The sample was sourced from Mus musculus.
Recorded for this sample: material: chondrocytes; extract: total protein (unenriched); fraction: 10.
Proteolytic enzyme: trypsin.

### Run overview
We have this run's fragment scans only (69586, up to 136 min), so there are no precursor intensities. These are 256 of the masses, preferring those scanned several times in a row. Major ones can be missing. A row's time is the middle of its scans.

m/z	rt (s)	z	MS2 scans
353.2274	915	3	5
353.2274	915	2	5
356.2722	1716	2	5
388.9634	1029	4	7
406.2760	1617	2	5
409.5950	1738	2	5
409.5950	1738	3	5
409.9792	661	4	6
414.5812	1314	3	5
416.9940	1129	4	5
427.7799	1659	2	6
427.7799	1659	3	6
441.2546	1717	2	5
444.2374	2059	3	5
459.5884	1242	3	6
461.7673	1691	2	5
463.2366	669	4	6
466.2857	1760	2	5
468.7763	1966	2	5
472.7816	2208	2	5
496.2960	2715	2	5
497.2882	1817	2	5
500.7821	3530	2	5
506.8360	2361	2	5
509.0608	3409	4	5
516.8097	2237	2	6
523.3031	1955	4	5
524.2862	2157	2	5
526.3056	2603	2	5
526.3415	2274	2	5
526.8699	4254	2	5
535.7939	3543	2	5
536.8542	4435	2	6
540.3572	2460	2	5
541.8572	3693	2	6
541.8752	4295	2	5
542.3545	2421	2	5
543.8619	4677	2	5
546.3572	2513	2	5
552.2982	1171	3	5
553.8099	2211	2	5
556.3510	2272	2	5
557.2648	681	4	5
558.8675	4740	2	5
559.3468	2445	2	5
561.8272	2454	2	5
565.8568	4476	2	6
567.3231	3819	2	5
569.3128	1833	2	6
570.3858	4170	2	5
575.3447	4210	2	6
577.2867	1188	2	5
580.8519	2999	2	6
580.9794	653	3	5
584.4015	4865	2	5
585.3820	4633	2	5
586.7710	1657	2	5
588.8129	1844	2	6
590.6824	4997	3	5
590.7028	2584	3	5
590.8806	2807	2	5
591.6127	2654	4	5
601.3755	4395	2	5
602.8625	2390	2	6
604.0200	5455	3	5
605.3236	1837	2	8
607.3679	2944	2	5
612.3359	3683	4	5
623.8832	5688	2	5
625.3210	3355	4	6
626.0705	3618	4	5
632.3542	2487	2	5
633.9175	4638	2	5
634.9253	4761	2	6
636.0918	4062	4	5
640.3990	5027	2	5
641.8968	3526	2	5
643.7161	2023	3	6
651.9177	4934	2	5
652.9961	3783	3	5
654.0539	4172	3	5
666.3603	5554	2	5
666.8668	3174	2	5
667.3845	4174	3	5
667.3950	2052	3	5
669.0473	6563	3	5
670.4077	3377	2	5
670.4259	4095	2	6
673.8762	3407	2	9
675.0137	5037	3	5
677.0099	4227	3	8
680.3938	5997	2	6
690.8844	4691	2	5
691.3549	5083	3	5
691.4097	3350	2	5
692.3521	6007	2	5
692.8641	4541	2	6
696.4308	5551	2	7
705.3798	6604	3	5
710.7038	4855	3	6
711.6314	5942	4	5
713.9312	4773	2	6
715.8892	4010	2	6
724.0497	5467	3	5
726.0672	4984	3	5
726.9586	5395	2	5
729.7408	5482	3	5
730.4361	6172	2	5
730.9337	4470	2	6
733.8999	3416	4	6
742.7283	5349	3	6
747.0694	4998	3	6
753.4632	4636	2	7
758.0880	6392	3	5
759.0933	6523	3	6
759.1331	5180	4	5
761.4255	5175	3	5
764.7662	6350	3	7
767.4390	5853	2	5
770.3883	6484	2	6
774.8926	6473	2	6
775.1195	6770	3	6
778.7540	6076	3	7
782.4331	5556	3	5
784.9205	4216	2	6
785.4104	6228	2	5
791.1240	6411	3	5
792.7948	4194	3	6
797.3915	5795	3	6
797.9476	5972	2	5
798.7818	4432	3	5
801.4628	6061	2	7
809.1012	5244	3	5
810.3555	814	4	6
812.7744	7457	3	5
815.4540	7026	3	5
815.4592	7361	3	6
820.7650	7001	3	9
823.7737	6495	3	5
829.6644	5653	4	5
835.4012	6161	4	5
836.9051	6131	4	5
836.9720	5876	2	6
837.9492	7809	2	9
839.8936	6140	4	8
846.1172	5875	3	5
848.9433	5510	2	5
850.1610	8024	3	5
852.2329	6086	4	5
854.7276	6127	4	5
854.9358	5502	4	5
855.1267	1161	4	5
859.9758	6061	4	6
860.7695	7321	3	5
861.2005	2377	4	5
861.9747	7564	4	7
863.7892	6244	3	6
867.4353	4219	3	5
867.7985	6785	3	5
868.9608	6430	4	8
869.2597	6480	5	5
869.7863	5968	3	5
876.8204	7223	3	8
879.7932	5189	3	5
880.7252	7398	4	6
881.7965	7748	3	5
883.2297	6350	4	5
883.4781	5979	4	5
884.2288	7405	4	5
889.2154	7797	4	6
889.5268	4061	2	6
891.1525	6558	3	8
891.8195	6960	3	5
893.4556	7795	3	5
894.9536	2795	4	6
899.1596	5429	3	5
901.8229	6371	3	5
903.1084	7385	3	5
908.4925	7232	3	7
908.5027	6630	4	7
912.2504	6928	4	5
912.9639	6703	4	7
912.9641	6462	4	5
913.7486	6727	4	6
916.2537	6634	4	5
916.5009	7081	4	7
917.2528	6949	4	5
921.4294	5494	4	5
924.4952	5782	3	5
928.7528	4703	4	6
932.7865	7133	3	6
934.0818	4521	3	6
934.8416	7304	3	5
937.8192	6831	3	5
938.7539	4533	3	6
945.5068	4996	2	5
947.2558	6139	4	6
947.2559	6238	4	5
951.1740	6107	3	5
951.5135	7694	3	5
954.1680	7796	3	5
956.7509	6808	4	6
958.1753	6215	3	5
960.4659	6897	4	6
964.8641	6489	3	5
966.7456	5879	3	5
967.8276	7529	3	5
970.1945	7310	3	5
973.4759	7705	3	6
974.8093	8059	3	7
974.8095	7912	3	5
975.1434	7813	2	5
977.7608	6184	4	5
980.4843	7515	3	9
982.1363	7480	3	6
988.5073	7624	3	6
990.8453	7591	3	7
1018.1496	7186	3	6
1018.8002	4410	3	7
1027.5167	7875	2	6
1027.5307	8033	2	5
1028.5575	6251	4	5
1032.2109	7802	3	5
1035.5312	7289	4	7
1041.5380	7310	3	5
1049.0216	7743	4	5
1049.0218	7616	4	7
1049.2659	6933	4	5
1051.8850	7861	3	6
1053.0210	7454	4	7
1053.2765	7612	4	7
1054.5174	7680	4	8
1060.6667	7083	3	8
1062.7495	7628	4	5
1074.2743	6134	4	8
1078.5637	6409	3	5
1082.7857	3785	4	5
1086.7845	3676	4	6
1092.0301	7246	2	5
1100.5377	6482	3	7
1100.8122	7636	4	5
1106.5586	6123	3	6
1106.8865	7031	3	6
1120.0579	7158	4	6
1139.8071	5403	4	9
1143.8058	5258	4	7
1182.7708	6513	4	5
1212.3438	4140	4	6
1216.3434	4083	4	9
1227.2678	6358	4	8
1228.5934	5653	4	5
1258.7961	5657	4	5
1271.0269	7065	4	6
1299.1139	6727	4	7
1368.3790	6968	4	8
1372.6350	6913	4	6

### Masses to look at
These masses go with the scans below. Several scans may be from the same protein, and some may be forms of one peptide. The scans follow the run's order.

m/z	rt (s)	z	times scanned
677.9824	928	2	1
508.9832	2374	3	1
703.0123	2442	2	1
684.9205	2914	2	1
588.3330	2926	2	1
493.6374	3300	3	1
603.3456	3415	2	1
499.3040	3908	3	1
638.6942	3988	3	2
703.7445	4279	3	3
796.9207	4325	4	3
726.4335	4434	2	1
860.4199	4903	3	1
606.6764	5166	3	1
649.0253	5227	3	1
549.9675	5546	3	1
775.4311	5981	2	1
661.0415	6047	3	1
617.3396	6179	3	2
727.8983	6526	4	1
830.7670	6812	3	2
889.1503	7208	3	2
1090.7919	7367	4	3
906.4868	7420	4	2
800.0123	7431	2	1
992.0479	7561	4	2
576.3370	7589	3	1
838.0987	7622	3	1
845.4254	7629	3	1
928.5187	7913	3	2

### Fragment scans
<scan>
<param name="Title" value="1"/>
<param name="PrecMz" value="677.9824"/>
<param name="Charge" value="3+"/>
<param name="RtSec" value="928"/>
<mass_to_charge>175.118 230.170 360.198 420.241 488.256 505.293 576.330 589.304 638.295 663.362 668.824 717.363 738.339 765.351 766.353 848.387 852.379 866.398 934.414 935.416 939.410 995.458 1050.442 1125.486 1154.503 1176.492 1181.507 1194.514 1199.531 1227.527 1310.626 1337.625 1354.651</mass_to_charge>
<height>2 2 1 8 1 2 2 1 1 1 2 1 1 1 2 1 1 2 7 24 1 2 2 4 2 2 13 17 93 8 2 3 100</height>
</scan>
Match: (tmtpro)-EAASSNNNSNSNSSTSR picked at isotope +1 (90%)
From: AF4/FMR2 family member 3 (Aff3, P51827)
What each peak is:
y1: 175.118
b2: 505.293
b3: 576.330
b4: 663.362
y7: 738.339
y8: 852.379
y9: 939.410

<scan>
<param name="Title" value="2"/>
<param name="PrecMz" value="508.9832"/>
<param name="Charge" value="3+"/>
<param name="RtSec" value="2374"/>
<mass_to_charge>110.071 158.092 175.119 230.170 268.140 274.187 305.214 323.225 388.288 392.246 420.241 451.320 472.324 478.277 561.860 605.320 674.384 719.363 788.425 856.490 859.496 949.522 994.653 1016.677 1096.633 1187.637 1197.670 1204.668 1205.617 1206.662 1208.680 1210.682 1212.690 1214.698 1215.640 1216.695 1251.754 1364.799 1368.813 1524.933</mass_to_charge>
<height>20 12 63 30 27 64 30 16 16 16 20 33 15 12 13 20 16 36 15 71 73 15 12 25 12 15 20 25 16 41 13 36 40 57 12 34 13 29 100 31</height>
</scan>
Match: (tmtpro)-K(tmtpro)VSAQEVR (99%)
From: Ezrin (Ezr, P26040)
What each peak is:
y1-NH3: 158.092
y1: 175.119
y2: 274.187
whole tag: 305.214
b5^2: 561.860
y7: 788.425
b4: 994.653
b6: 1251.754
p: 1524.933

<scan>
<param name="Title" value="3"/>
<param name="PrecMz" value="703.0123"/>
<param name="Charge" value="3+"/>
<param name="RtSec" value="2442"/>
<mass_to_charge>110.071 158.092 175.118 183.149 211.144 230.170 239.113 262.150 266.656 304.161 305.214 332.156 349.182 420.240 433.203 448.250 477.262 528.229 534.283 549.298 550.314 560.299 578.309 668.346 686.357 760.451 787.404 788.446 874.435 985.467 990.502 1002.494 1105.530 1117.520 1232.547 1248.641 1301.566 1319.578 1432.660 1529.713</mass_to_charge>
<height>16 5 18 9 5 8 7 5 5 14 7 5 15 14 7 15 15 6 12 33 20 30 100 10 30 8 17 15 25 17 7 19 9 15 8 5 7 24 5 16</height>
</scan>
Match: (tmtpro)-DGTPLSDDQSTHTVSSR (99%)
From: Inactive tyrosine-protein kinase 7 (Ptk7, Q8BKG3)
What each peak is:
imm. H: 110.071
y1-NH3: 158.092
y1: 175.118
internal PL-CO: 183.149
internal PL: 211.144
internal TH: 239.113
y2: 262.150
whole tag: 305.214
y3-NH3: 332.156
y3: 349.182
b1: 420.240
y4: 448.250
b2: 477.262
internal PLSDD: 528.229
y5: 549.298
a3: 550.314
b3-H2O: 560.299
b3: 578.309
y6-H2O: 668.346
y6: 686.357
a5: 760.451
y7: 787.404
b5: 788.446
y8: 874.435
y9-NH3: 985.467
b7: 990.502
y9: 1002.494
b8: 1105.530
y10: 1117.520
y11: 1232.547
y12-H2O: 1301.566
y12: 1319.578
y13: 1432.660
y14: 1529.713

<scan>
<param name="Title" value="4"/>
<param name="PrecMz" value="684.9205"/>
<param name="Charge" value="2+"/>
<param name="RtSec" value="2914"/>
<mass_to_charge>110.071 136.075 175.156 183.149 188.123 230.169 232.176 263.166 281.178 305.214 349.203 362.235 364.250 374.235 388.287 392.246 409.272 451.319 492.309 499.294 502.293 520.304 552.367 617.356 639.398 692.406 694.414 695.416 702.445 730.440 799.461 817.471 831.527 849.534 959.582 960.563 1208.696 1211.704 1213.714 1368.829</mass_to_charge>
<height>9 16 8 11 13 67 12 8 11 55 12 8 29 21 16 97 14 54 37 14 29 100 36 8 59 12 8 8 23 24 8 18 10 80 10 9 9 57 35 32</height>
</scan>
Match: (tmtpro)-SQPLSTK(tmtpro) (99%)
From: Inactive tyrosine-protein kinase 7 (Ptk7, Q8BKG3)
What each peak is:
whole tag: 305.214
a1: 364.250
b1: 392.246
y1: 451.319
a2: 492.309
b2-H2O: 502.293
b2: 520.304
y2: 552.367
b3: 617.356
y3: 639.398
a4: 702.445
b4: 730.440
b5-H2O: 799.461
b5: 817.471
y5-H2O: 831.527
y5: 849.534
y6-H2O: 959.582
y6-NH3: 960.563
p: 1368.829

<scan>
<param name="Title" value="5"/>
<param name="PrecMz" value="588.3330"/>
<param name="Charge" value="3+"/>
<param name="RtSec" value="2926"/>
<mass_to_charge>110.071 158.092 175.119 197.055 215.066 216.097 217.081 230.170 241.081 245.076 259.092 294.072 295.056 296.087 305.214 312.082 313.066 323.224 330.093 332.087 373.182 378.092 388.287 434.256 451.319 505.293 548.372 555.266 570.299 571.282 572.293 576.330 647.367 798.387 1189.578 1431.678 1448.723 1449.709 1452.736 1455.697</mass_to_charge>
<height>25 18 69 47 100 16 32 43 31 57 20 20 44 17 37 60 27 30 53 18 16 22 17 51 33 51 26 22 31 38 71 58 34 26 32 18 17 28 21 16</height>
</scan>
Match: (tmtpro)-K(tmtpro)NNPEPWNR (90%)
From: NADH dehydrogenase [ubiquinone] 1 alpha subcomplex subunit 4-like 2 (Ndufa4l2, Q4FZG9)
What each peak is:
y1-NH3: 158.092
y1: 175.119
whole tag: 305.214
y4-NH3: 555.266
y4: 572.293
y6: 798.387

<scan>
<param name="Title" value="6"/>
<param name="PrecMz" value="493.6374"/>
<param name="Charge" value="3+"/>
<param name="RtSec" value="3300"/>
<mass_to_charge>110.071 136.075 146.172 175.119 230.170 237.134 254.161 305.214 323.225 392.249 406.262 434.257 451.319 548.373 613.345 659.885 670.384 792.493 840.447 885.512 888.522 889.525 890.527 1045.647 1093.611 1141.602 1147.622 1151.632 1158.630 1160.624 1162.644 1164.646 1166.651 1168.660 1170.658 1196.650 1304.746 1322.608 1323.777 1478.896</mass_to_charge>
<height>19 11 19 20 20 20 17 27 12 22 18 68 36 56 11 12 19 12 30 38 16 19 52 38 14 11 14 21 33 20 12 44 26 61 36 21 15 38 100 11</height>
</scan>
Match: (tmtpro)-EPRPFPK(tmtpro) (95%)
From: Thymidylate synthase (Tyms, P07607)
What each peak is:
whole tag: 305.214
a1: 406.262
b1: 434.257
y1: 451.319
y2: 548.373
b3-NH3: 670.384
y4: 792.493
y6: 1045.647
p: 1478.896

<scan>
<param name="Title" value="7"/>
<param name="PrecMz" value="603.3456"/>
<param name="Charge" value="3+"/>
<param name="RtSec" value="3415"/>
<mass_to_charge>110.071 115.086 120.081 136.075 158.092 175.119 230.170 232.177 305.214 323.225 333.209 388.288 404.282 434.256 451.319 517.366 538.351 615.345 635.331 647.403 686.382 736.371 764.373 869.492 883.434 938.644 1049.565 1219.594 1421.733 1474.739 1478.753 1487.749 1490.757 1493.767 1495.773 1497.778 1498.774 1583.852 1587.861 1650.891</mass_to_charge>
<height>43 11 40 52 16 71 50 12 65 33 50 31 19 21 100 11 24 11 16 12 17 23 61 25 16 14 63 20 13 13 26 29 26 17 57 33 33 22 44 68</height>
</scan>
Match: (tmtpro)-SLYDRPASYK(tmtpro) (30%)
From: Platelet-derived growth factor receptor alpha (Pdgfra, P26618), if the peptide is right
What each peak is:
imm. Y: 136.075
whole tag: 305.214
y1: 451.319
y5: 869.492

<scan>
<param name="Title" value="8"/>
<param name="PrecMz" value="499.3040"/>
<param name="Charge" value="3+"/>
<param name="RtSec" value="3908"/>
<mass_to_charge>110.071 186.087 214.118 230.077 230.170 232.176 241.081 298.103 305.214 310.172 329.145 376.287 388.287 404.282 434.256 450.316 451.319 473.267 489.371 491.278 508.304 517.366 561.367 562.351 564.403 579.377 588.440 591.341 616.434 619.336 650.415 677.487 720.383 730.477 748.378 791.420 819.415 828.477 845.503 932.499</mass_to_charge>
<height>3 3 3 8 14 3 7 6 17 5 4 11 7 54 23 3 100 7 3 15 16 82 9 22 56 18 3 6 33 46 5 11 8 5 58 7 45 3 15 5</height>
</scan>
Match: (tmtpro)-EGQEAILK(tmtpro) (99%)
From: m7GpppX diphosphatase (Dcps, Q9DAR7)
What each peak is:
internal GQ: 186.087
whole tag: 305.214
internal QEA: 329.145
b1: 434.256
y1: 451.319
b2-H2O: 473.267
b2: 491.278
y2: 564.403
a3: 591.341
b3: 619.336
y3: 677.487
a4: 720.383
b4: 748.378
a5: 791.420
b5: 819.415
b6: 932.499

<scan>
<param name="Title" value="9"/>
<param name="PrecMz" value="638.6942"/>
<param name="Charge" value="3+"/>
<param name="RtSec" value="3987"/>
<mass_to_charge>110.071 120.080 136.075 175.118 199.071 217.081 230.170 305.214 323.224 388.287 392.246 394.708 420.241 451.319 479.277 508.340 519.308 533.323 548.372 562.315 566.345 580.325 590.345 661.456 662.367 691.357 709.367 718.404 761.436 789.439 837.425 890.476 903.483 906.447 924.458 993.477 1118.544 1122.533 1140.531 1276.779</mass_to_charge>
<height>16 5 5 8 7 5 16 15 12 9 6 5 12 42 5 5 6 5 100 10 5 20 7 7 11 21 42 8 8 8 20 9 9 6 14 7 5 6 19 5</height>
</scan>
Match: (tmtpro)-SSTEQSSEILPK(tmtpro) (99%)
From: Rab proteins geranylgeranyltransferase component A 1 (Chm, Q9QXG2)
What each peak is:
internal SE-H2O: 199.071
internal SE: 217.081
whole tag: 305.214
b1: 392.246
y1: 451.319
b2: 479.277
y2: 548.372
b3-H2O: 562.315
b3: 580.325
y3: 661.456
b4-H2O: 691.357
b4: 709.367
y10^2: 718.404
b5: 837.425
b6-H2O: 906.447
b6: 924.458
b7-H2O: 993.477
b8: 1140.531

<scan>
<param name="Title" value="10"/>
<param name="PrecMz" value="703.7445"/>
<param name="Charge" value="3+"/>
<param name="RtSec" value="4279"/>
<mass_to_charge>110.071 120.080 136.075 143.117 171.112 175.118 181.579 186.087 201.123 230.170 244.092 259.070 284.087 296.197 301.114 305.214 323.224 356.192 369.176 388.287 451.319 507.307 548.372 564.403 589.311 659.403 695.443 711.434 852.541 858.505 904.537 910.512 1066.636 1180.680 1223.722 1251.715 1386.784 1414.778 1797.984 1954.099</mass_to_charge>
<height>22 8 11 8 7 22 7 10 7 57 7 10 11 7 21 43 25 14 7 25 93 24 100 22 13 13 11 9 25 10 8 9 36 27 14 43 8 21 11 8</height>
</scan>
Match: (tmtpro)-K(tmtpro)DVDNAYMIK(tmtpro) (99%)
From: Keratin, type II cytoskeletal 2 epidermal (KRT2, P35908, Homo sapiens) (or a close relative), a common contaminant
What each peak is:
imm. Y: 136.075
internal DNA: 301.114
whole tag: 305.214
y1: 451.319
y2: 564.403
y3: 695.443
b2: 852.541
y4: 858.505
b4: 1066.636
b5: 1180.680
a6: 1223.722
b6: 1251.715
a7: 1386.784
b7: 1414.778

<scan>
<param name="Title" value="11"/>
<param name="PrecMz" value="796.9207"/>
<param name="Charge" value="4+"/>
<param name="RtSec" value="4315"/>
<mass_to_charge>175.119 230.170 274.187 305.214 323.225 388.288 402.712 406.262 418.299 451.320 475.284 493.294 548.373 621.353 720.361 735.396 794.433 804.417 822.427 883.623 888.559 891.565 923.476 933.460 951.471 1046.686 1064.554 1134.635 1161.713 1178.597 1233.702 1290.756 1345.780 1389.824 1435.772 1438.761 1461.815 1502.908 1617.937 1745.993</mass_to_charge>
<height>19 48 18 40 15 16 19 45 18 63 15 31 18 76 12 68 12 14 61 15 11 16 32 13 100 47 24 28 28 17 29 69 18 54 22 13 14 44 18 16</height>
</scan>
Match: (tmtpro)-TSQNSELNNM(ox)QDLVEDYK(tmtpro)K(tmtpro) (99%)
From: Keratin, type II cytoskeletal 2 epidermal (KRT2, P35908, Homo sapiens) (or a close relative), a common contaminant
What each peak is:
whole tag: 305.214
b1: 406.262
y1: 451.320
b2-H2O: 475.284
b2: 493.294
b3: 621.353
b4: 735.396
a5: 794.433
b5-H2O: 804.417
b5: 822.427
y2: 883.623
a6: 923.476
b6-H2O: 933.460
b6: 951.471
y3: 1046.686
b7: 1064.554
y4: 1161.713
b8: 1178.597
y5: 1290.756
y6: 1389.824
y7: 1502.908
y8: 1617.937
y9: 1745.993

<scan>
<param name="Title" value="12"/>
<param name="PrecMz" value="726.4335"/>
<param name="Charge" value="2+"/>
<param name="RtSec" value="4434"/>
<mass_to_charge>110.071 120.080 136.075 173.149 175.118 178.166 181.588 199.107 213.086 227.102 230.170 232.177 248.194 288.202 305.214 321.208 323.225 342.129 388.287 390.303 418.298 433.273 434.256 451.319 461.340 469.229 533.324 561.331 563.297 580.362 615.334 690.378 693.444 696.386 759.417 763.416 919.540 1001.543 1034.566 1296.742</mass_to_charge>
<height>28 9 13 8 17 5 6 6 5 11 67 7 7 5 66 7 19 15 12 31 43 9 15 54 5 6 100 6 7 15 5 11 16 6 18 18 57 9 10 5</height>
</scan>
Match: (tmtpro)-LDPELEK(tmtpro) (90%)
From: Chromodomain-helicase-DNA-binding protein 5 (Chd5, A2A8L1) (or a close relative)
What each peak is:
internal PE-CO: 199.107
internal DP: 213.086
internal PE: 227.102
whole tag: 305.214
internal DPE: 342.129
a1: 390.303
b1: 418.298
y1: 451.319
internal PELE: 469.229
b2: 533.324
y2: 580.362
y3: 693.444
b4: 759.417
y5: 919.540
b6: 1001.543
y6: 1034.566

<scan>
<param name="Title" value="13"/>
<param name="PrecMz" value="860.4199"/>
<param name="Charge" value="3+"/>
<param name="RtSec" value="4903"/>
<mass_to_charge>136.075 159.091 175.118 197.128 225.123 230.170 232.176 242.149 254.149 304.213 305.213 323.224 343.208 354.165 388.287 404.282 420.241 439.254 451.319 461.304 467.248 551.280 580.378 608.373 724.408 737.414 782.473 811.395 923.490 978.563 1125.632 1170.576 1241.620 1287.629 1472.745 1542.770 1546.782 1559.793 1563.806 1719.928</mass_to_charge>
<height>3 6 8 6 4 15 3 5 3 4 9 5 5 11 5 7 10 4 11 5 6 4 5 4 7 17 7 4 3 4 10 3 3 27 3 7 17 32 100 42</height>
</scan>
Match: (tmtpro)-VGFEWNEDGAGTNSSPGVQPAR (90%)
From: Pigment epithelium-derived factor (SERPINF1, Q95121, Bos taurus), a common contaminant
What each peak is:
imm. W: 159.091
y1: 175.118
whole tag: 305.213
y3: 343.208
b1: 404.282
b2: 461.304
a3: 580.378
b3: 608.373
y7: 724.408
b4: 737.414
b5: 923.490
y12: 1170.576
y13: 1241.620

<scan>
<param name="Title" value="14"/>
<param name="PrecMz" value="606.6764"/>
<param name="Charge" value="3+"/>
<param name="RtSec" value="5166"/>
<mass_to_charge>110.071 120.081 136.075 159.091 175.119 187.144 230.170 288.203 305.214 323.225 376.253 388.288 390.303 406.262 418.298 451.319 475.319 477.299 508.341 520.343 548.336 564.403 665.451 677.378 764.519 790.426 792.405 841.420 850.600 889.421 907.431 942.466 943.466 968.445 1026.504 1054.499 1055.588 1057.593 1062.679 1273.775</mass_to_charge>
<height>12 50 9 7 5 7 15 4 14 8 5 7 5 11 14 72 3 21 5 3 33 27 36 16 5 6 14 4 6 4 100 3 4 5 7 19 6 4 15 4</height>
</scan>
Match: (tmtpro)-TAAEN(deam)DFVTLK(tmtpro) (99%)
From: Keratin, type II cytoskeletal 2 epidermal (KRT2, P35908, Homo sapiens) (or a close relative), a common contaminant
What each peak is:
imm. F: 120.081
whole tag: 305.214
b1: 406.262
y1: 451.319
b2: 477.299
a3: 520.343
b3: 548.336
y2: 564.403
y3: 665.451
b4: 677.378
y4: 764.519
b5: 792.405
b6-H2O: 889.421
b6: 907.431
a7: 1026.504
b7: 1054.499

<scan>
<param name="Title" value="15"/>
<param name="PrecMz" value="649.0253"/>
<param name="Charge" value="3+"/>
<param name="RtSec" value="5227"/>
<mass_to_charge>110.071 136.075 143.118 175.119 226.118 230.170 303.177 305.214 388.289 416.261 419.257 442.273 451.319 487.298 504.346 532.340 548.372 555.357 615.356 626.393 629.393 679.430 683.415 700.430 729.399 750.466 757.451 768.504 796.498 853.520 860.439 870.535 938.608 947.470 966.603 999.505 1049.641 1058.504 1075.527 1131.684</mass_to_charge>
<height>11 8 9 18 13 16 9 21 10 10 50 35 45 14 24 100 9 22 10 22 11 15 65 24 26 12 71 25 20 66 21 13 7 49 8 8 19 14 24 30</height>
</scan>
Match: (tmtpro)-NIPAGLQSMNQALQR (99%)
From: Rab-like protein 6 (Rabl6, Q5U3K5)
What each peak is:
y1: 175.119
internal PAG: 226.118
y2: 303.177
whole tag: 305.214
y3: 416.261
b1: 419.257
y4: 487.298
a2: 504.346
b2: 532.340
y5: 615.356
b3: 629.393
b4: 700.430
y6: 729.399
b5: 757.451
y7: 860.439
b6: 870.535
y8: 947.470
y9-NH3: 1058.504
y9: 1075.527
Looks chimeric with: (tmtpro)-HLAGLGLTEAIDK(tmtpro) [z=3] - y1 451.319, b2 555.357, b3 626.393, y3 679.430, b4 683.415, y4 750.466, b5 796.498, b6 853.520, b7 966.603

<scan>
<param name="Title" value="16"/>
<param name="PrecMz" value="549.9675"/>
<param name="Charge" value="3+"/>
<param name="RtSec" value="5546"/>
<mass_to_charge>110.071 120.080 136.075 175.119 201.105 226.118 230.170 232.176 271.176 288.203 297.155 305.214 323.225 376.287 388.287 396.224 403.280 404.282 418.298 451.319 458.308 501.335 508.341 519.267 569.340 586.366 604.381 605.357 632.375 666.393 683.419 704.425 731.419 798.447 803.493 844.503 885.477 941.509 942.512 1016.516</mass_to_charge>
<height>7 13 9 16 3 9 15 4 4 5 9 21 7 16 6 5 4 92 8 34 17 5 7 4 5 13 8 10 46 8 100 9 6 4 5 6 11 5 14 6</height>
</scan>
Match: (tmtpro)-VPMMSDPQAVLR (99%)
From: Pigment epithelium-derived factor (SERPINF1, Q95121, Bos taurus), a common contaminant
What each peak is:
y1: 175.119
internal PQ: 226.118
y2-NH3: 271.176
y2: 288.203
internal PQA: 297.155
whole tag: 305.214
a1: 376.287
internal PQAV: 396.224
b1: 404.282
y4: 458.308
b2: 501.335
y5-NH3: 569.340
y5: 586.366
a3: 604.381
b3: 632.375
y6-NH3: 666.393
y6: 683.419
y7: 798.447
y8: 885.477
y9: 1016.516

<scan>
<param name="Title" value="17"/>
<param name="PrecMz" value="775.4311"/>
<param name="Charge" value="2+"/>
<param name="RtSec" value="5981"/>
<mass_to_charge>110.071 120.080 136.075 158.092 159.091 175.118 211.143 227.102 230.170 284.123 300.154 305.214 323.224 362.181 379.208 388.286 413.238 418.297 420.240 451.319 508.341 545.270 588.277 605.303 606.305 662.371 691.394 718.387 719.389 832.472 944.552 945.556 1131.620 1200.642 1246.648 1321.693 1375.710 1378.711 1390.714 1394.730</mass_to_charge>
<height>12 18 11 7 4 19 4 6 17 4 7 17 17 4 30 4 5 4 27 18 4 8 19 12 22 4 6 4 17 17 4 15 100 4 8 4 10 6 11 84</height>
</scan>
Match: (tmtpro)-N(deam)GELLLPEGFR (99%)
From: BTB/POZ domain-containing protein KCTD4 (Kctd4, Q9D7X1)
What each peak is:
imm. F: 120.080
y1-NH3: 158.092
y1: 175.118
internal PEG: 284.123
internal GEL: 300.154
whole tag: 305.214
y3-NH3: 362.181
y3: 379.208
internal GELL: 413.238
b1: 420.240
y5-NH3: 588.277
y5: 605.303
b3: 606.305
a4: 691.394
y6: 718.387
b4: 719.389
b5: 832.472
y8: 944.552
b6: 945.556

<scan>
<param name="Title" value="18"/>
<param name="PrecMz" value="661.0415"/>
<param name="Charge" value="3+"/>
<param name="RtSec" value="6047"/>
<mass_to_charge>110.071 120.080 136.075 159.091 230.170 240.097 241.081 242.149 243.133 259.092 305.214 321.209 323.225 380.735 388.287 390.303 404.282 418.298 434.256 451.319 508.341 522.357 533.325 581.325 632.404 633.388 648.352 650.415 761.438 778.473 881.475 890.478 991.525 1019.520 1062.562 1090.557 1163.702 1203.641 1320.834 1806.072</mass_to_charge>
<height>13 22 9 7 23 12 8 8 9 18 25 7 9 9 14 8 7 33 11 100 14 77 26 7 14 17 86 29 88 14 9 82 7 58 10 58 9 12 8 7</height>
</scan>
Match: (tmtpro)-LN(deam)DLEEALQQAK(tmtpro) (99%)
From: Keratin, type II cytoskeletal 2 epidermal (KRT2, P35908, Homo sapiens) (or a close relative), a common contaminant
What each peak is:
internal EE-H2O: 241.081
internal LQ: 242.149
internal LE: 243.133
internal EE: 259.092
whole tag: 305.214
a1: 390.303
b1: 418.298
y1: 451.319
y2: 522.357
b2: 533.325
y3-H2O: 632.404
y3-NH3: 633.388
b3: 648.352
y3: 650.415
b4: 761.438
y4: 778.473
b5: 890.478
a6: 991.525
b6: 1019.520
a7: 1062.562
b7: 1090.557
b8: 1203.641

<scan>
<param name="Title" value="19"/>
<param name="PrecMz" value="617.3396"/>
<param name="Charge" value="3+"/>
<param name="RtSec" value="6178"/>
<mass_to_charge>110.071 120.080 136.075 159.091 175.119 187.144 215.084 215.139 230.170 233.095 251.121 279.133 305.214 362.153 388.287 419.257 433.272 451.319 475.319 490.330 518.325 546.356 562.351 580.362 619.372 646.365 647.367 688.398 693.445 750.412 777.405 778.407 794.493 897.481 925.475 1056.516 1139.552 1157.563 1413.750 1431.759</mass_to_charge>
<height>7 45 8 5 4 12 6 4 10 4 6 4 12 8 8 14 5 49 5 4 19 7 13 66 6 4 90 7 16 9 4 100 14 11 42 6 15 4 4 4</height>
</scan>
Match: (tmtpro)-NVEMFMTIEK(tmtpro) (99%)
From: SWI/SNF complex subunit SMARCC2 (Smarcc2, Q6PDG5)
What each peak is:
imm. F: 120.080
internal TI-CO: 187.144
internal MT-H2O: 215.084
internal TI: 215.139
internal MT: 233.095
whole tag: 305.214
b1: 419.257
y1: 451.319
a2: 490.330
b2: 518.325
y2-H2O: 562.351
y2: 580.362
a3: 619.372
b3: 647.367
y3: 693.445
a4: 750.412
b4: 778.407
y4: 794.493
a5: 897.481
b5: 925.475
b6: 1056.516
b7-H2O: 1139.552
b7: 1157.563
y9-H2O: 1413.750
y9: 1431.759

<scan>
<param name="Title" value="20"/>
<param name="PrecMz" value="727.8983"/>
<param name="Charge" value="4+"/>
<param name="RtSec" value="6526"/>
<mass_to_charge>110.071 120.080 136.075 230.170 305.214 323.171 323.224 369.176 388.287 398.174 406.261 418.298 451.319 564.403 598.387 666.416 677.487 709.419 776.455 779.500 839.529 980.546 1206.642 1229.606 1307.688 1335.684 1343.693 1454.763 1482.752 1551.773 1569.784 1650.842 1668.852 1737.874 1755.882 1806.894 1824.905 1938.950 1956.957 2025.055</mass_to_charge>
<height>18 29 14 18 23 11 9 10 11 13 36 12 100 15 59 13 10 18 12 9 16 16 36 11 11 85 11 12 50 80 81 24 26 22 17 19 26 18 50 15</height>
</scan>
Match: (tmtpro)-SRLDGFPEEFSVSSNIIQFK(tmtpro) (99%)
From: BTB/POZ domain-containing protein KCTD4 (Kctd4, Q9D7X1)
What each peak is:
imm. F: 120.080
whole tag: 305.214
y1: 451.319
y2: 598.387
y3-NH3: 709.419
b4: 776.455
y4: 839.529
b6: 980.546
b8: 1206.642
a9: 1307.688
b9: 1335.684
a10: 1454.763
b10: 1482.752
b11-H2O: 1551.773
b11: 1569.784
b12-H2O: 1650.842
b12: 1668.852
b13-H2O: 1737.874
b13: 1755.882
b14-H2O: 1824.905
b15-H2O: 1938.950
b15: 1956.957

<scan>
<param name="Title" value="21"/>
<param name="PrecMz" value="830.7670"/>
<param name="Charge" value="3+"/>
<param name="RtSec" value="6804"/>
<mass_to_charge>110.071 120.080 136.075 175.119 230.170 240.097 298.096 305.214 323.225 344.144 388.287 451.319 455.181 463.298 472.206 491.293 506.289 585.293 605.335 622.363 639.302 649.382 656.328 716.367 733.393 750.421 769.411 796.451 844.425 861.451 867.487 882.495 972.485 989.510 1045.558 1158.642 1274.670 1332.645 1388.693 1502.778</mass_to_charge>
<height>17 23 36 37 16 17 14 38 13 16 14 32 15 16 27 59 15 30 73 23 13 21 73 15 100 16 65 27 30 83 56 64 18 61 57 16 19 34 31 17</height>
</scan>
Match: (tmtpro)-WNQQQLDDLYLIAIC(cam)HR (99%)
From: m7GpppX diphosphatase (Dcps, Q9DAR7)
What each peak is:
imm. H: 110.071
imm. Y: 136.075
y1: 175.119
internal C(cam)H: 298.096
whole tag: 305.214
internal LDD: 344.144
y3-NH3: 455.181
a1: 463.298
y3: 472.206
b1: 491.293
y4: 585.293
b2: 605.335
y5-NH3: 639.302
y5: 656.328
b3-NH3: 716.367
b3: 733.393
y6: 769.411
b4-NH3: 844.425
b4: 861.451
y7: 882.495
b5-NH3: 972.485
b5: 989.510
y8: 1045.558
y9: 1158.642
b8: 1332.645
y11: 1388.693

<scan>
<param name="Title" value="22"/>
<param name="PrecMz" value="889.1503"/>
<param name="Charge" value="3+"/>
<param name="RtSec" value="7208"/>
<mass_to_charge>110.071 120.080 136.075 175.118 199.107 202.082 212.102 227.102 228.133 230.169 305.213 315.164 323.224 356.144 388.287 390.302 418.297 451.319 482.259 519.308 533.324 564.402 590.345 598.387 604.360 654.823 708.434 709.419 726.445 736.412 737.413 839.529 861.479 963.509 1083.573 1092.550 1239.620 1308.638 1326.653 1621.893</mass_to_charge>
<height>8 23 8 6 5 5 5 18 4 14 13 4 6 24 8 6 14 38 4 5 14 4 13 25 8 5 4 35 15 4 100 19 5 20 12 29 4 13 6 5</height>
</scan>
Against scan 20, this peptide measures about 243.14 Da lighter. The peaks in common include scan 20's y1, y2 and y4. Shifted by that mass: that scan's b4 to 533.324 (b2 here), b6 to 737.413 (b4 here), b8 to 963.509 (b6 here), b9 to 1092.550 (b7 here), b10 to 1239.620 (b8 here).
Match: (tmtpro)-LDGFPEEFSVSSNIIQFK(tmtpro) (99%)
From: BTB/POZ domain-containing protein KCTD4 (Kctd4, Q9D7X1)
What each peak is:
imm. F: 120.080
internal PE-CO: 199.107
internal SN: 202.082
internal PE: 227.102
internal NI: 228.133
whole tag: 305.213
internal SNI: 315.164
internal PEE: 356.144
a1: 390.302
b1: 418.297
y1: 451.319
b2: 533.324
b3: 590.345
y2: 598.387
y3-H2O: 708.434
y3-NH3: 709.419
y3: 726.445
b4: 737.413
y4: 839.529
b6: 963.509
b7: 1092.550
b8: 1239.620
b9-H2O: 1308.638
b9: 1326.653

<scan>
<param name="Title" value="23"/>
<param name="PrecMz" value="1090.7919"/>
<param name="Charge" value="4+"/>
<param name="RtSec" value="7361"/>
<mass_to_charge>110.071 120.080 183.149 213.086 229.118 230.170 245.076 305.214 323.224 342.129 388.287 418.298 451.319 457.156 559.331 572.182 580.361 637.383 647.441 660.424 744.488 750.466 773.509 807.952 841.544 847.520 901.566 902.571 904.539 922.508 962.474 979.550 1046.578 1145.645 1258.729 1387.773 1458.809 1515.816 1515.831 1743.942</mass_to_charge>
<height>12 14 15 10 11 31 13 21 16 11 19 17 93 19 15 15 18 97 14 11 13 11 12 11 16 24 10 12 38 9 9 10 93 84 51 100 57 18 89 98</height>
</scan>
Match: (tmtpro)-RDELVEVIEAGVEVINNPDEDDAQEDEEGPLGEK(tmtpro) (90%)
From: Chondroitin sulfate N-acetylgalactosaminyltransferase 2 (Csgalnact2, Q8C1F4)
What each peak is:
internal PD: 213.086
internal VE: 229.118
internal DE: 245.076
whole tag: 305.214
internal PDE: 342.129
y1: 451.319
internal PDED: 457.156
internal PDEDD: 572.182
y2: 580.361
y3: 637.383
y4: 750.466
b12^2: 807.952
y5: 847.520
y6: 904.539
b6: 1046.578
b7: 1145.645
b8: 1258.729
b9: 1387.773
b10: 1458.809
b11: 1515.831
b13: 1743.942

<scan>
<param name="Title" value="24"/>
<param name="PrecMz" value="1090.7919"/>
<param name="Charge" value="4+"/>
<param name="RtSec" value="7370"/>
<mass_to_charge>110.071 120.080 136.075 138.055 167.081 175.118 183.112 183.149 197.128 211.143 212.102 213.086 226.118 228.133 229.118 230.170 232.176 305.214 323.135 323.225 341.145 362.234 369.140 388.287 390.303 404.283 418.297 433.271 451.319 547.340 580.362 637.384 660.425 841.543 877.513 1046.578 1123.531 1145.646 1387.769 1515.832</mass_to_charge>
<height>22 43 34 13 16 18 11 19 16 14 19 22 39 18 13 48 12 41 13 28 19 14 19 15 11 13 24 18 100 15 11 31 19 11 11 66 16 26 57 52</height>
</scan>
Same precursor as scan 23 and at about the same time. The peaks in common include that scan's b6, b7, b9, b11, y1, y2 and y3.
Match: (tmtpro)-RDELVEVIEAGVEVINNPDEDDAQEDEEGPLGEK(tmtpro) (60%)
From: Chondroitin sulfate N-acetylgalactosaminyltransferase 2 (Csgalnact2, Q8C1F4), if the peptide is right
What each peak is:
internal AGV: 228.133
whole tag: 305.214
y1: 451.319
y2: 580.362
y3: 637.384
b6: 1046.578
b7: 1145.646
b9: 1387.769
b11: 1515.832

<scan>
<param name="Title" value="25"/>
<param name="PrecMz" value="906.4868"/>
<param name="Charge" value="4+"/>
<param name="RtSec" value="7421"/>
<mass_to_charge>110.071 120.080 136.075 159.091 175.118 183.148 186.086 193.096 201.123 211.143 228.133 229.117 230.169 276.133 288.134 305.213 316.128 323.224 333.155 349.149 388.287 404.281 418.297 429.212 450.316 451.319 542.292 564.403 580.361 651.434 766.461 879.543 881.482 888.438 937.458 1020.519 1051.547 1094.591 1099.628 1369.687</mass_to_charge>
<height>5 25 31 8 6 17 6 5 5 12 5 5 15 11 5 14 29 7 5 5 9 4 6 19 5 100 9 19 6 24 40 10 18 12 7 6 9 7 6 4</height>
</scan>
Match: WELLQQM(ox)NVGTRPINLEPIFQGYIDSLK(tmtpro) (60%); alternatively WELLQQMNVGTRP(ox)INLEPIFQGYIDSLK(tmtpro) (15%); alternatively WELLQQMNVGTRPINLEP(ox)IFQGYIDSLK(tmtpro) (15%)
Too few site-determining ions to place the modification firmly.
From: Keratin, type II cytoskeletal 2 epidermal (KRT2, P35908, Homo sapiens) (or a close relative), a common contaminant
What each peak is, assuming the first:
imm. F: 120.080
imm. Y: 136.075
imm. W: 159.091
internal PI-CO: 183.148
internal QG: 186.086
internal SL: 201.123
internal PI: 211.143
internal IN: 228.133
internal ID: 229.117
internal FQ: 276.133
a2: 288.134
whole tag: 305.213
b2: 316.128
internal FQG: 333.155
internal QGY: 349.149
b3: 429.212
y1: 451.319
b4: 542.292
y2: 564.403
y3: 651.434
y4: 766.461
y5: 879.543
y7: 1099.628

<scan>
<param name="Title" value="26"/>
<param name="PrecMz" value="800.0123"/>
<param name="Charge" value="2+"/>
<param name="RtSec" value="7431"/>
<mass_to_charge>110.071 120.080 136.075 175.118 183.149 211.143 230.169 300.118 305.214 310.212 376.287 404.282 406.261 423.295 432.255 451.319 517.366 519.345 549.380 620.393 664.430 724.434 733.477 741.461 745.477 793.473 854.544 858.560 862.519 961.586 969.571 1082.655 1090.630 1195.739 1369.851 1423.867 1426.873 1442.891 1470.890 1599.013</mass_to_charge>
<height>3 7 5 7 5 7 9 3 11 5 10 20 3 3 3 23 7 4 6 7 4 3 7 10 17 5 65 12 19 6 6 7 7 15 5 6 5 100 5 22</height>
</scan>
Match: (tmtpro)-VILDLPLVIGSR (99%)
From: Thioredoxin-interacting protein (Txnip, Q8BG60)
What each peak is:
y1: 175.118
whole tag: 305.214
internal PLV: 310.212
a1: 376.287
b1: 404.282
internal LPLV: 423.295
y4: 432.255
b2: 517.366
y7-NH3: 724.434
y7: 741.461
b4: 745.477
y8: 854.544
b5: 858.560
y9: 969.571
y10: 1082.655
y11: 1195.739
p: 1599.013

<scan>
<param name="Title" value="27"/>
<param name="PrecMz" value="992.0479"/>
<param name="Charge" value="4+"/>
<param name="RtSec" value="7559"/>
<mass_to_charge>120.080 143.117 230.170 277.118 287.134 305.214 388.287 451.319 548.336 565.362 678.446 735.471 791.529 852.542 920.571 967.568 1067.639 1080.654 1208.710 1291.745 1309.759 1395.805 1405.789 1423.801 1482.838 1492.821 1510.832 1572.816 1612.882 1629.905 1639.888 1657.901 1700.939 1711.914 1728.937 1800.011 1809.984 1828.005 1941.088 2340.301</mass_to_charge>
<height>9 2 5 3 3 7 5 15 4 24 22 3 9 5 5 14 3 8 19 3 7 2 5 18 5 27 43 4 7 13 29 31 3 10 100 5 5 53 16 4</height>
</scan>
Match: (tmtpro)-K(tmtpro)DDLQTNSFAVLLTQGLESNDFEILNK(tmtpro) (99%)
From: WD repeat-containing protein 43 (Wdr43, Q6ZQL4)
What each peak is:
imm. F: 120.080
internal FE: 277.118
internal TQG: 287.134
whole tag: 305.214
y1: 451.319
y2-NH3: 548.336
y2: 565.362
y3: 678.446
y4: 791.529
b2: 852.542
y5: 920.571
b3: 967.568
y6: 1067.639
b4: 1080.654
b5: 1208.710
b6: 1309.759
a7: 1395.805
b7-H2O: 1405.789
b7: 1423.801
a8: 1482.838
b8-H2O: 1492.821
b8: 1510.832
a9: 1629.905
b9-H2O: 1639.888
b9: 1657.901
a10: 1700.939
b10-NH3: 1711.914
b10: 1728.937
a11: 1800.011
b11-H2O: 1809.984
b11: 1828.005
b12: 1941.088
b16: 2340.301

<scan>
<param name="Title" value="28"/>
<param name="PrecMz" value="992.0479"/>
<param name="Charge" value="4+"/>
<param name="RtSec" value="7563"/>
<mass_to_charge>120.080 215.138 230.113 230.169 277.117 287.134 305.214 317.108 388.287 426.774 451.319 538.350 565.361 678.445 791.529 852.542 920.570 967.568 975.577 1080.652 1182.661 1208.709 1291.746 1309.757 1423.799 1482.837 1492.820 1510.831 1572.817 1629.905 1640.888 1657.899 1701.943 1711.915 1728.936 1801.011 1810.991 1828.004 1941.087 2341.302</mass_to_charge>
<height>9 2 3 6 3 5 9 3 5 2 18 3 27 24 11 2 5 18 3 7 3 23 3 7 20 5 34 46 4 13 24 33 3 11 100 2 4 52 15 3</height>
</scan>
The same precursor as scan 27 and at about the same time. The peaks in common include that scan's b10, b11, b12, y1, y2, y3, y4 and y5.
Match: (tmtpro)-K(tmtpro)DDLQTNSFAVLLTQGLESNDFEILNK(tmtpro) (99%)
From: WD repeat-containing protein 43 (Wdr43, Q6ZQL4)
What each peak is:
imm. F: 120.080
internal LT: 215.138
internal QT: 230.113
internal FE: 277.117
internal TQG: 287.134
whole tag: 305.214
internal SND: 317.108
b2^2: 426.774
y1: 451.319
y2: 565.361
y3: 678.445
y4: 791.529
b2: 852.542
y5: 920.570
b3: 967.568
b4: 1080.652
y7: 1182.661
b5: 1208.709
b6-H2O: 1291.746
b6: 1309.757
b7: 1423.799
a8: 1482.837
b8-H2O: 1492.820
b8: 1510.831
a9: 1629.905
b9: 1657.899
b10-NH3: 1711.915
b10: 1728.936
b11-NH3: 1810.991
b11: 1828.004
b12: 1941.087

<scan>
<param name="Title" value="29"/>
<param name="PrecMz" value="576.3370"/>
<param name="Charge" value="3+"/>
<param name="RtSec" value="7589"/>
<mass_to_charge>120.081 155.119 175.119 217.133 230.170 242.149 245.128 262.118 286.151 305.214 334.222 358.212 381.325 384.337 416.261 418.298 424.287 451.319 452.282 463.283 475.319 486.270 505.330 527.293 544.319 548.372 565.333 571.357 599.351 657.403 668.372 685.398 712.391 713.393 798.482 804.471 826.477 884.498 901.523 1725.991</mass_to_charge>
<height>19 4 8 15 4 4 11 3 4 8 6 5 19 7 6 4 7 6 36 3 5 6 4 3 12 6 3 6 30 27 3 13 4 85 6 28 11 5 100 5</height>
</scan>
Match: (tmtpro)-FFNIPFLQLQR (99%)
From: Rab-like protein 6 (Rabl6, Q5U3K5)
What each peak is:
imm. F: 120.081
y1: 175.119
internal PF-CO: 217.133
internal LQ: 242.149
internal PF: 245.128
internal FN: 262.118
y2-NH3: 286.151
whole tag: 305.214
internal IPF: 358.212
y3: 416.261
a1: 424.287
b1: 452.282
internal PFLQ: 486.270
y4-NH3: 527.293
y4: 544.319
a2: 571.357
b2: 599.351
y5: 657.403
a3: 685.398
b3: 713.393
a4: 798.482
y6: 804.471
b4: 826.477
y7-NH3: 884.498
y7: 901.523

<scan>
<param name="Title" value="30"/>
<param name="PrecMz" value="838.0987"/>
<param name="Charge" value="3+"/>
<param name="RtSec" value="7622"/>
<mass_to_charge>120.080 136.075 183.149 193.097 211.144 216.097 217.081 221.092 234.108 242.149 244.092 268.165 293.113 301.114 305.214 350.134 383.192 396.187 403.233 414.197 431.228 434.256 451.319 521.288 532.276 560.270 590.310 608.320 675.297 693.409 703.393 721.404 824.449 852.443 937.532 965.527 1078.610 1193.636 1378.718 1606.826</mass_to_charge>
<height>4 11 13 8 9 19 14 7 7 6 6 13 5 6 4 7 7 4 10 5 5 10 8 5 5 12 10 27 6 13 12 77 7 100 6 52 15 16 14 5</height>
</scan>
Match: (tmtpro)-ESSLMLLDQGLDPLGYEIQS (99%)
From: Nuclear pore complex protein Nup107 (Nup107, Q8BH74)
What each peak is:
imm. Y: 136.075
internal PL-CO: 183.149
internal GY-CO: 193.097
internal PL: 211.144
y2-H2O: 216.097
y2-NH3: 217.081
internal GY: 221.092
y2: 234.108
internal IQ: 242.149
internal DQ: 244.092
internal PLG: 268.165
internal YE: 293.113
internal DQG: 301.114
whole tag: 305.214
internal GYE: 350.134
internal GLDP: 383.192
internal LDQG: 414.197
internal PLGY: 431.228
b1: 434.256
b2: 521.288
internal PLGYE: 560.270
b3-H2O: 590.310
b3: 608.320
a4: 693.409
b4-H2O: 703.393
b4: 721.404
a5: 824.449
b5: 852.443
a6: 937.532
b6: 965.527
b7: 1078.610
b8: 1193.636
b10: 1378.718
b12: 1606.826

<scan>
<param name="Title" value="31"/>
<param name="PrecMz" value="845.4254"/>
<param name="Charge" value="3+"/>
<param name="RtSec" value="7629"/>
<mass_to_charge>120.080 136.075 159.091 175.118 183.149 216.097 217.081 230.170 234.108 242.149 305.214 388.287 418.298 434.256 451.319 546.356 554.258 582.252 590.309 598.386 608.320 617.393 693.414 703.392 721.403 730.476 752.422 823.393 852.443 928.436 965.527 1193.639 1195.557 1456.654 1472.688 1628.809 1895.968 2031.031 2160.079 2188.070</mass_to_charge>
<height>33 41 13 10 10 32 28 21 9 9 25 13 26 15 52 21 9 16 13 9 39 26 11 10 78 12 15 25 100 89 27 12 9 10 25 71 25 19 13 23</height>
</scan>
Relative to scan 30, this peptide measures about 21.98 Da heavier. Recurring here: scan 30's b1, b3, b4, b5, b6, b8 and y2.
Match: (tmtpro)-ESSLMLLDQGLDPLGYEIQS with a sodium ion in place of a proton (+21.982 Da) (unlocalised) (90%)
From: Nuclear pore complex protein Nup107 (Nup107, Q8BH74)
What each peak is:
imm. Y: 136.075
y2-H2O: 216.097
y2-NH3: 217.081
y2: 234.108
internal IQ: 242.149
whole tag: 305.214
b1: 434.256
internal PLGYE(na): 582.252
b3-H2O: 590.309
b3: 608.320
b4-H2O: 703.392
b4: 721.403
b5: 852.443
y8: 928.436
b6: 965.527
b8: 1193.639
y11-H2O: 1195.557
y13: 1456.654
a17: 2160.079
b17: 2188.070

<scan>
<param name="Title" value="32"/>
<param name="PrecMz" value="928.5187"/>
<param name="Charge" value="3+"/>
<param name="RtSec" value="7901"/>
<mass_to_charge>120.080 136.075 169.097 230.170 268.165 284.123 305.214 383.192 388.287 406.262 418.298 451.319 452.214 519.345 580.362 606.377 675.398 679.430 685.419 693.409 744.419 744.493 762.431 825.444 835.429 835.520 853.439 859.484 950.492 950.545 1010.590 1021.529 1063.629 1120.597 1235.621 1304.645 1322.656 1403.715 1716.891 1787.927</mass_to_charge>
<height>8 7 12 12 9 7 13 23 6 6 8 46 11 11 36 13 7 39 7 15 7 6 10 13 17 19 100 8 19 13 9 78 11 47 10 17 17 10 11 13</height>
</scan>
Match: (tmtpro)-TLSSC(cam)PAVDSVVSLLDGVVEK(tmtpro) (99%)
From: E3 ubiquitin-protein transferase MAEA (Maea, Q4VC33)
What each peak is:
internal PA: 169.097
internal PAV: 268.165
whole tag: 305.214
internal PAVD: 383.192
b1: 406.262
y1: 451.319
b2: 519.345
y2: 580.362
b3: 606.377
b4-H2O: 675.398
y3: 679.430
b4: 693.409
a5: 825.444
b5-H2O: 835.429
y5: 835.520
b5: 853.439
b6: 950.492
y6: 950.545
b7: 1021.529
y7: 1063.629
b8: 1120.597
b9: 1235.621
b10-H2O: 1304.645
b10: 1322.656
b11-H2O: 1403.715

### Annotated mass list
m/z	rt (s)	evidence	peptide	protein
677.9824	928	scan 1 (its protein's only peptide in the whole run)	(tmtpro)-EAASSNNNSNSNSSTSR picked at isotope +1	Aff3 (rests on one peptide)
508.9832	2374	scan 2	(tmtpro)-K(tmtpro)VSAQEVR	Ezr
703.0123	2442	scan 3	(tmtpro)-DGTPLSDDQSTHTVSSR	Ptk7
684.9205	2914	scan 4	(tmtpro)-SQPLSTK(tmtpro)	Ptk7
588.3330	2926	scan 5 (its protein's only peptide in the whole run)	(tmtpro)-K(tmtpro)NNPEPWNR	Ndufa4l2 (rests on one peptide)
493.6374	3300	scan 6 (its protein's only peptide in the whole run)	(tmtpro)-EPRPFPK(tmtpro)	Tyms (rests on one peptide)
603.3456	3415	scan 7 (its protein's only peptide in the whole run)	(tmtpro)-SLYDRPASYK(tmtpro) (only a guess)	Pdgfra, if the peptide is right (rests on one peptide)
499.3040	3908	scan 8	(tmtpro)-EGQEAILK(tmtpro)	Dcps
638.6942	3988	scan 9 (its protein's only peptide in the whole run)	(tmtpro)-SSTEQSSEILPK(tmtpro)	Chm (rests on one peptide)
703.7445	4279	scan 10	(tmtpro)-K(tmtpro)DVDNAYMIK(tmtpro)	KRT2 of Homo sapiens (or a close relative), a contaminant
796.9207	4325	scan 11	(tmtpro)-TSQNSELNNM(ox)QDLVEDYK(tmtpro)K(tmtpro)	KRT2 of Homo sapiens (or a close relative), a contaminant
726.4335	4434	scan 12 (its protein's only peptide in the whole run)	(tmtpro)-LDPELEK(tmtpro)	Chd5 (or a close relative) (rests on one peptide)
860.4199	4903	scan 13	(tmtpro)-VGFEWNEDGAGTNSSPGVQPAR	SERPINF1 of Bos taurus, a contaminant
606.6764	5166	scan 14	(tmtpro)-TAAEN(deam)DFVTLK(tmtpro)	KRT2 of Homo sapiens (or a close relative), a contaminant
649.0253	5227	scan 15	(tmtpro)-NIPAGLQSMNQALQR	Rabl6
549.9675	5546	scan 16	(tmtpro)-VPMMSDPQAVLR	SERPINF1 of Bos taurus, a contaminant
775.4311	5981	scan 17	(tmtpro)-N(deam)GELLLPEGFR	Kctd4
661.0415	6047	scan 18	(tmtpro)-LN(deam)DLEEALQQAK(tmtpro)	KRT2 of Homo sapiens (or a close relative), a contaminant
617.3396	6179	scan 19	(tmtpro)-NVEMFMTIEK(tmtpro)	Smarcc2
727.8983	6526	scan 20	(tmtpro)-SRLDGFPEEFSVSSNIIQFK(tmtpro)	Kctd4
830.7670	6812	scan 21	(tmtpro)-WNQQQLDDLYLIAIC(cam)HR	Dcps
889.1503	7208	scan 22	(tmtpro)-LDGFPEEFSVSSNIIQFK(tmtpro)	Kctd4
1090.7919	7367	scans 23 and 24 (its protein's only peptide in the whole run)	(tmtpro)-RDELVEVIEAGVEVINNPDEDDAQEDEEGPLGEK(tmtpro)	Csgalnact2 (rests on one peptide)
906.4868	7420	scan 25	WELLQQM(ox)NVGTRPINLEPIFQGYIDSLK(tmtpro) (site uncertain)	KRT2 of Homo sapiens (or a close relative), a contaminant
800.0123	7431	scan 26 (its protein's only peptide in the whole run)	(tmtpro)-VILDLPLVIGSR	Txnip (rests on one peptide)
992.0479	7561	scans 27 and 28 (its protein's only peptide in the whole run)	(tmtpro)-K(tmtpro)DDLQTNSFAVLLTQGLESNDFEILNK(tmtpro)	Wdr43 (rests on one peptide)
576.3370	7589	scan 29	(tmtpro)-FFNIPFLQLQR	Rabl6
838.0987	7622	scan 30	(tmtpro)-ESSLMLLDQGLDPLGYEIQS	Nup107
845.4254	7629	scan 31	(tmtpro)-ESSLMLLDQGLDPLGYEIQS, carrying a sodium ion in place of a proton (+21.982 Da) at an undetermined site	Nup107
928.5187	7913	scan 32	(tmtpro)-TLSSC(cam)PAVDSVVSLLDGVVEK(tmtpro)	Maea

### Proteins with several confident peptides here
- Scans 3 and 4: 2 peptides of Inactive tyrosine-protein kinase 7 (Ptk7, Q8BKG3). These scans cover residues 157-173 and 891-897 of its 1062 residues.
- Scans 8 and 21: 2 peptides of m7GpppX diphosphatase (Dcps, Q9DAR7). These scans cover residues 207-223 and 246-253 of its 338 residues.
- Scans 10, 11, 14, 18 and 25: 5 peptides of Keratin, type II cytoskeletal 2 epidermal (KRT2, P35908, Homo sapiens), a common contaminant. These scans cover residues 210-237, 248-266, 276-296 and 442-453 of its 639 residues.
- Scans 13 and 16: 2 peptides of Pigment epithelium-derived factor (SERPINF1, Q95121, Bos taurus), a common contaminant. These scans cover residues 239-250 and 358-379 of its 416 residues.
- Scans 15 and 29: 2 peptides of Rab-like protein 6 (Rabl6, Q5U3K5). These scans cover residues 20-34 and 226-236 of its 725 residues.
- Scans 17, 20 and 22: 3 peptides of BTB/POZ domain-containing protein KCTD4 (Kctd4, Q9D7X1). These scans cover residues 95-105 and 178-197 of its 259 residues.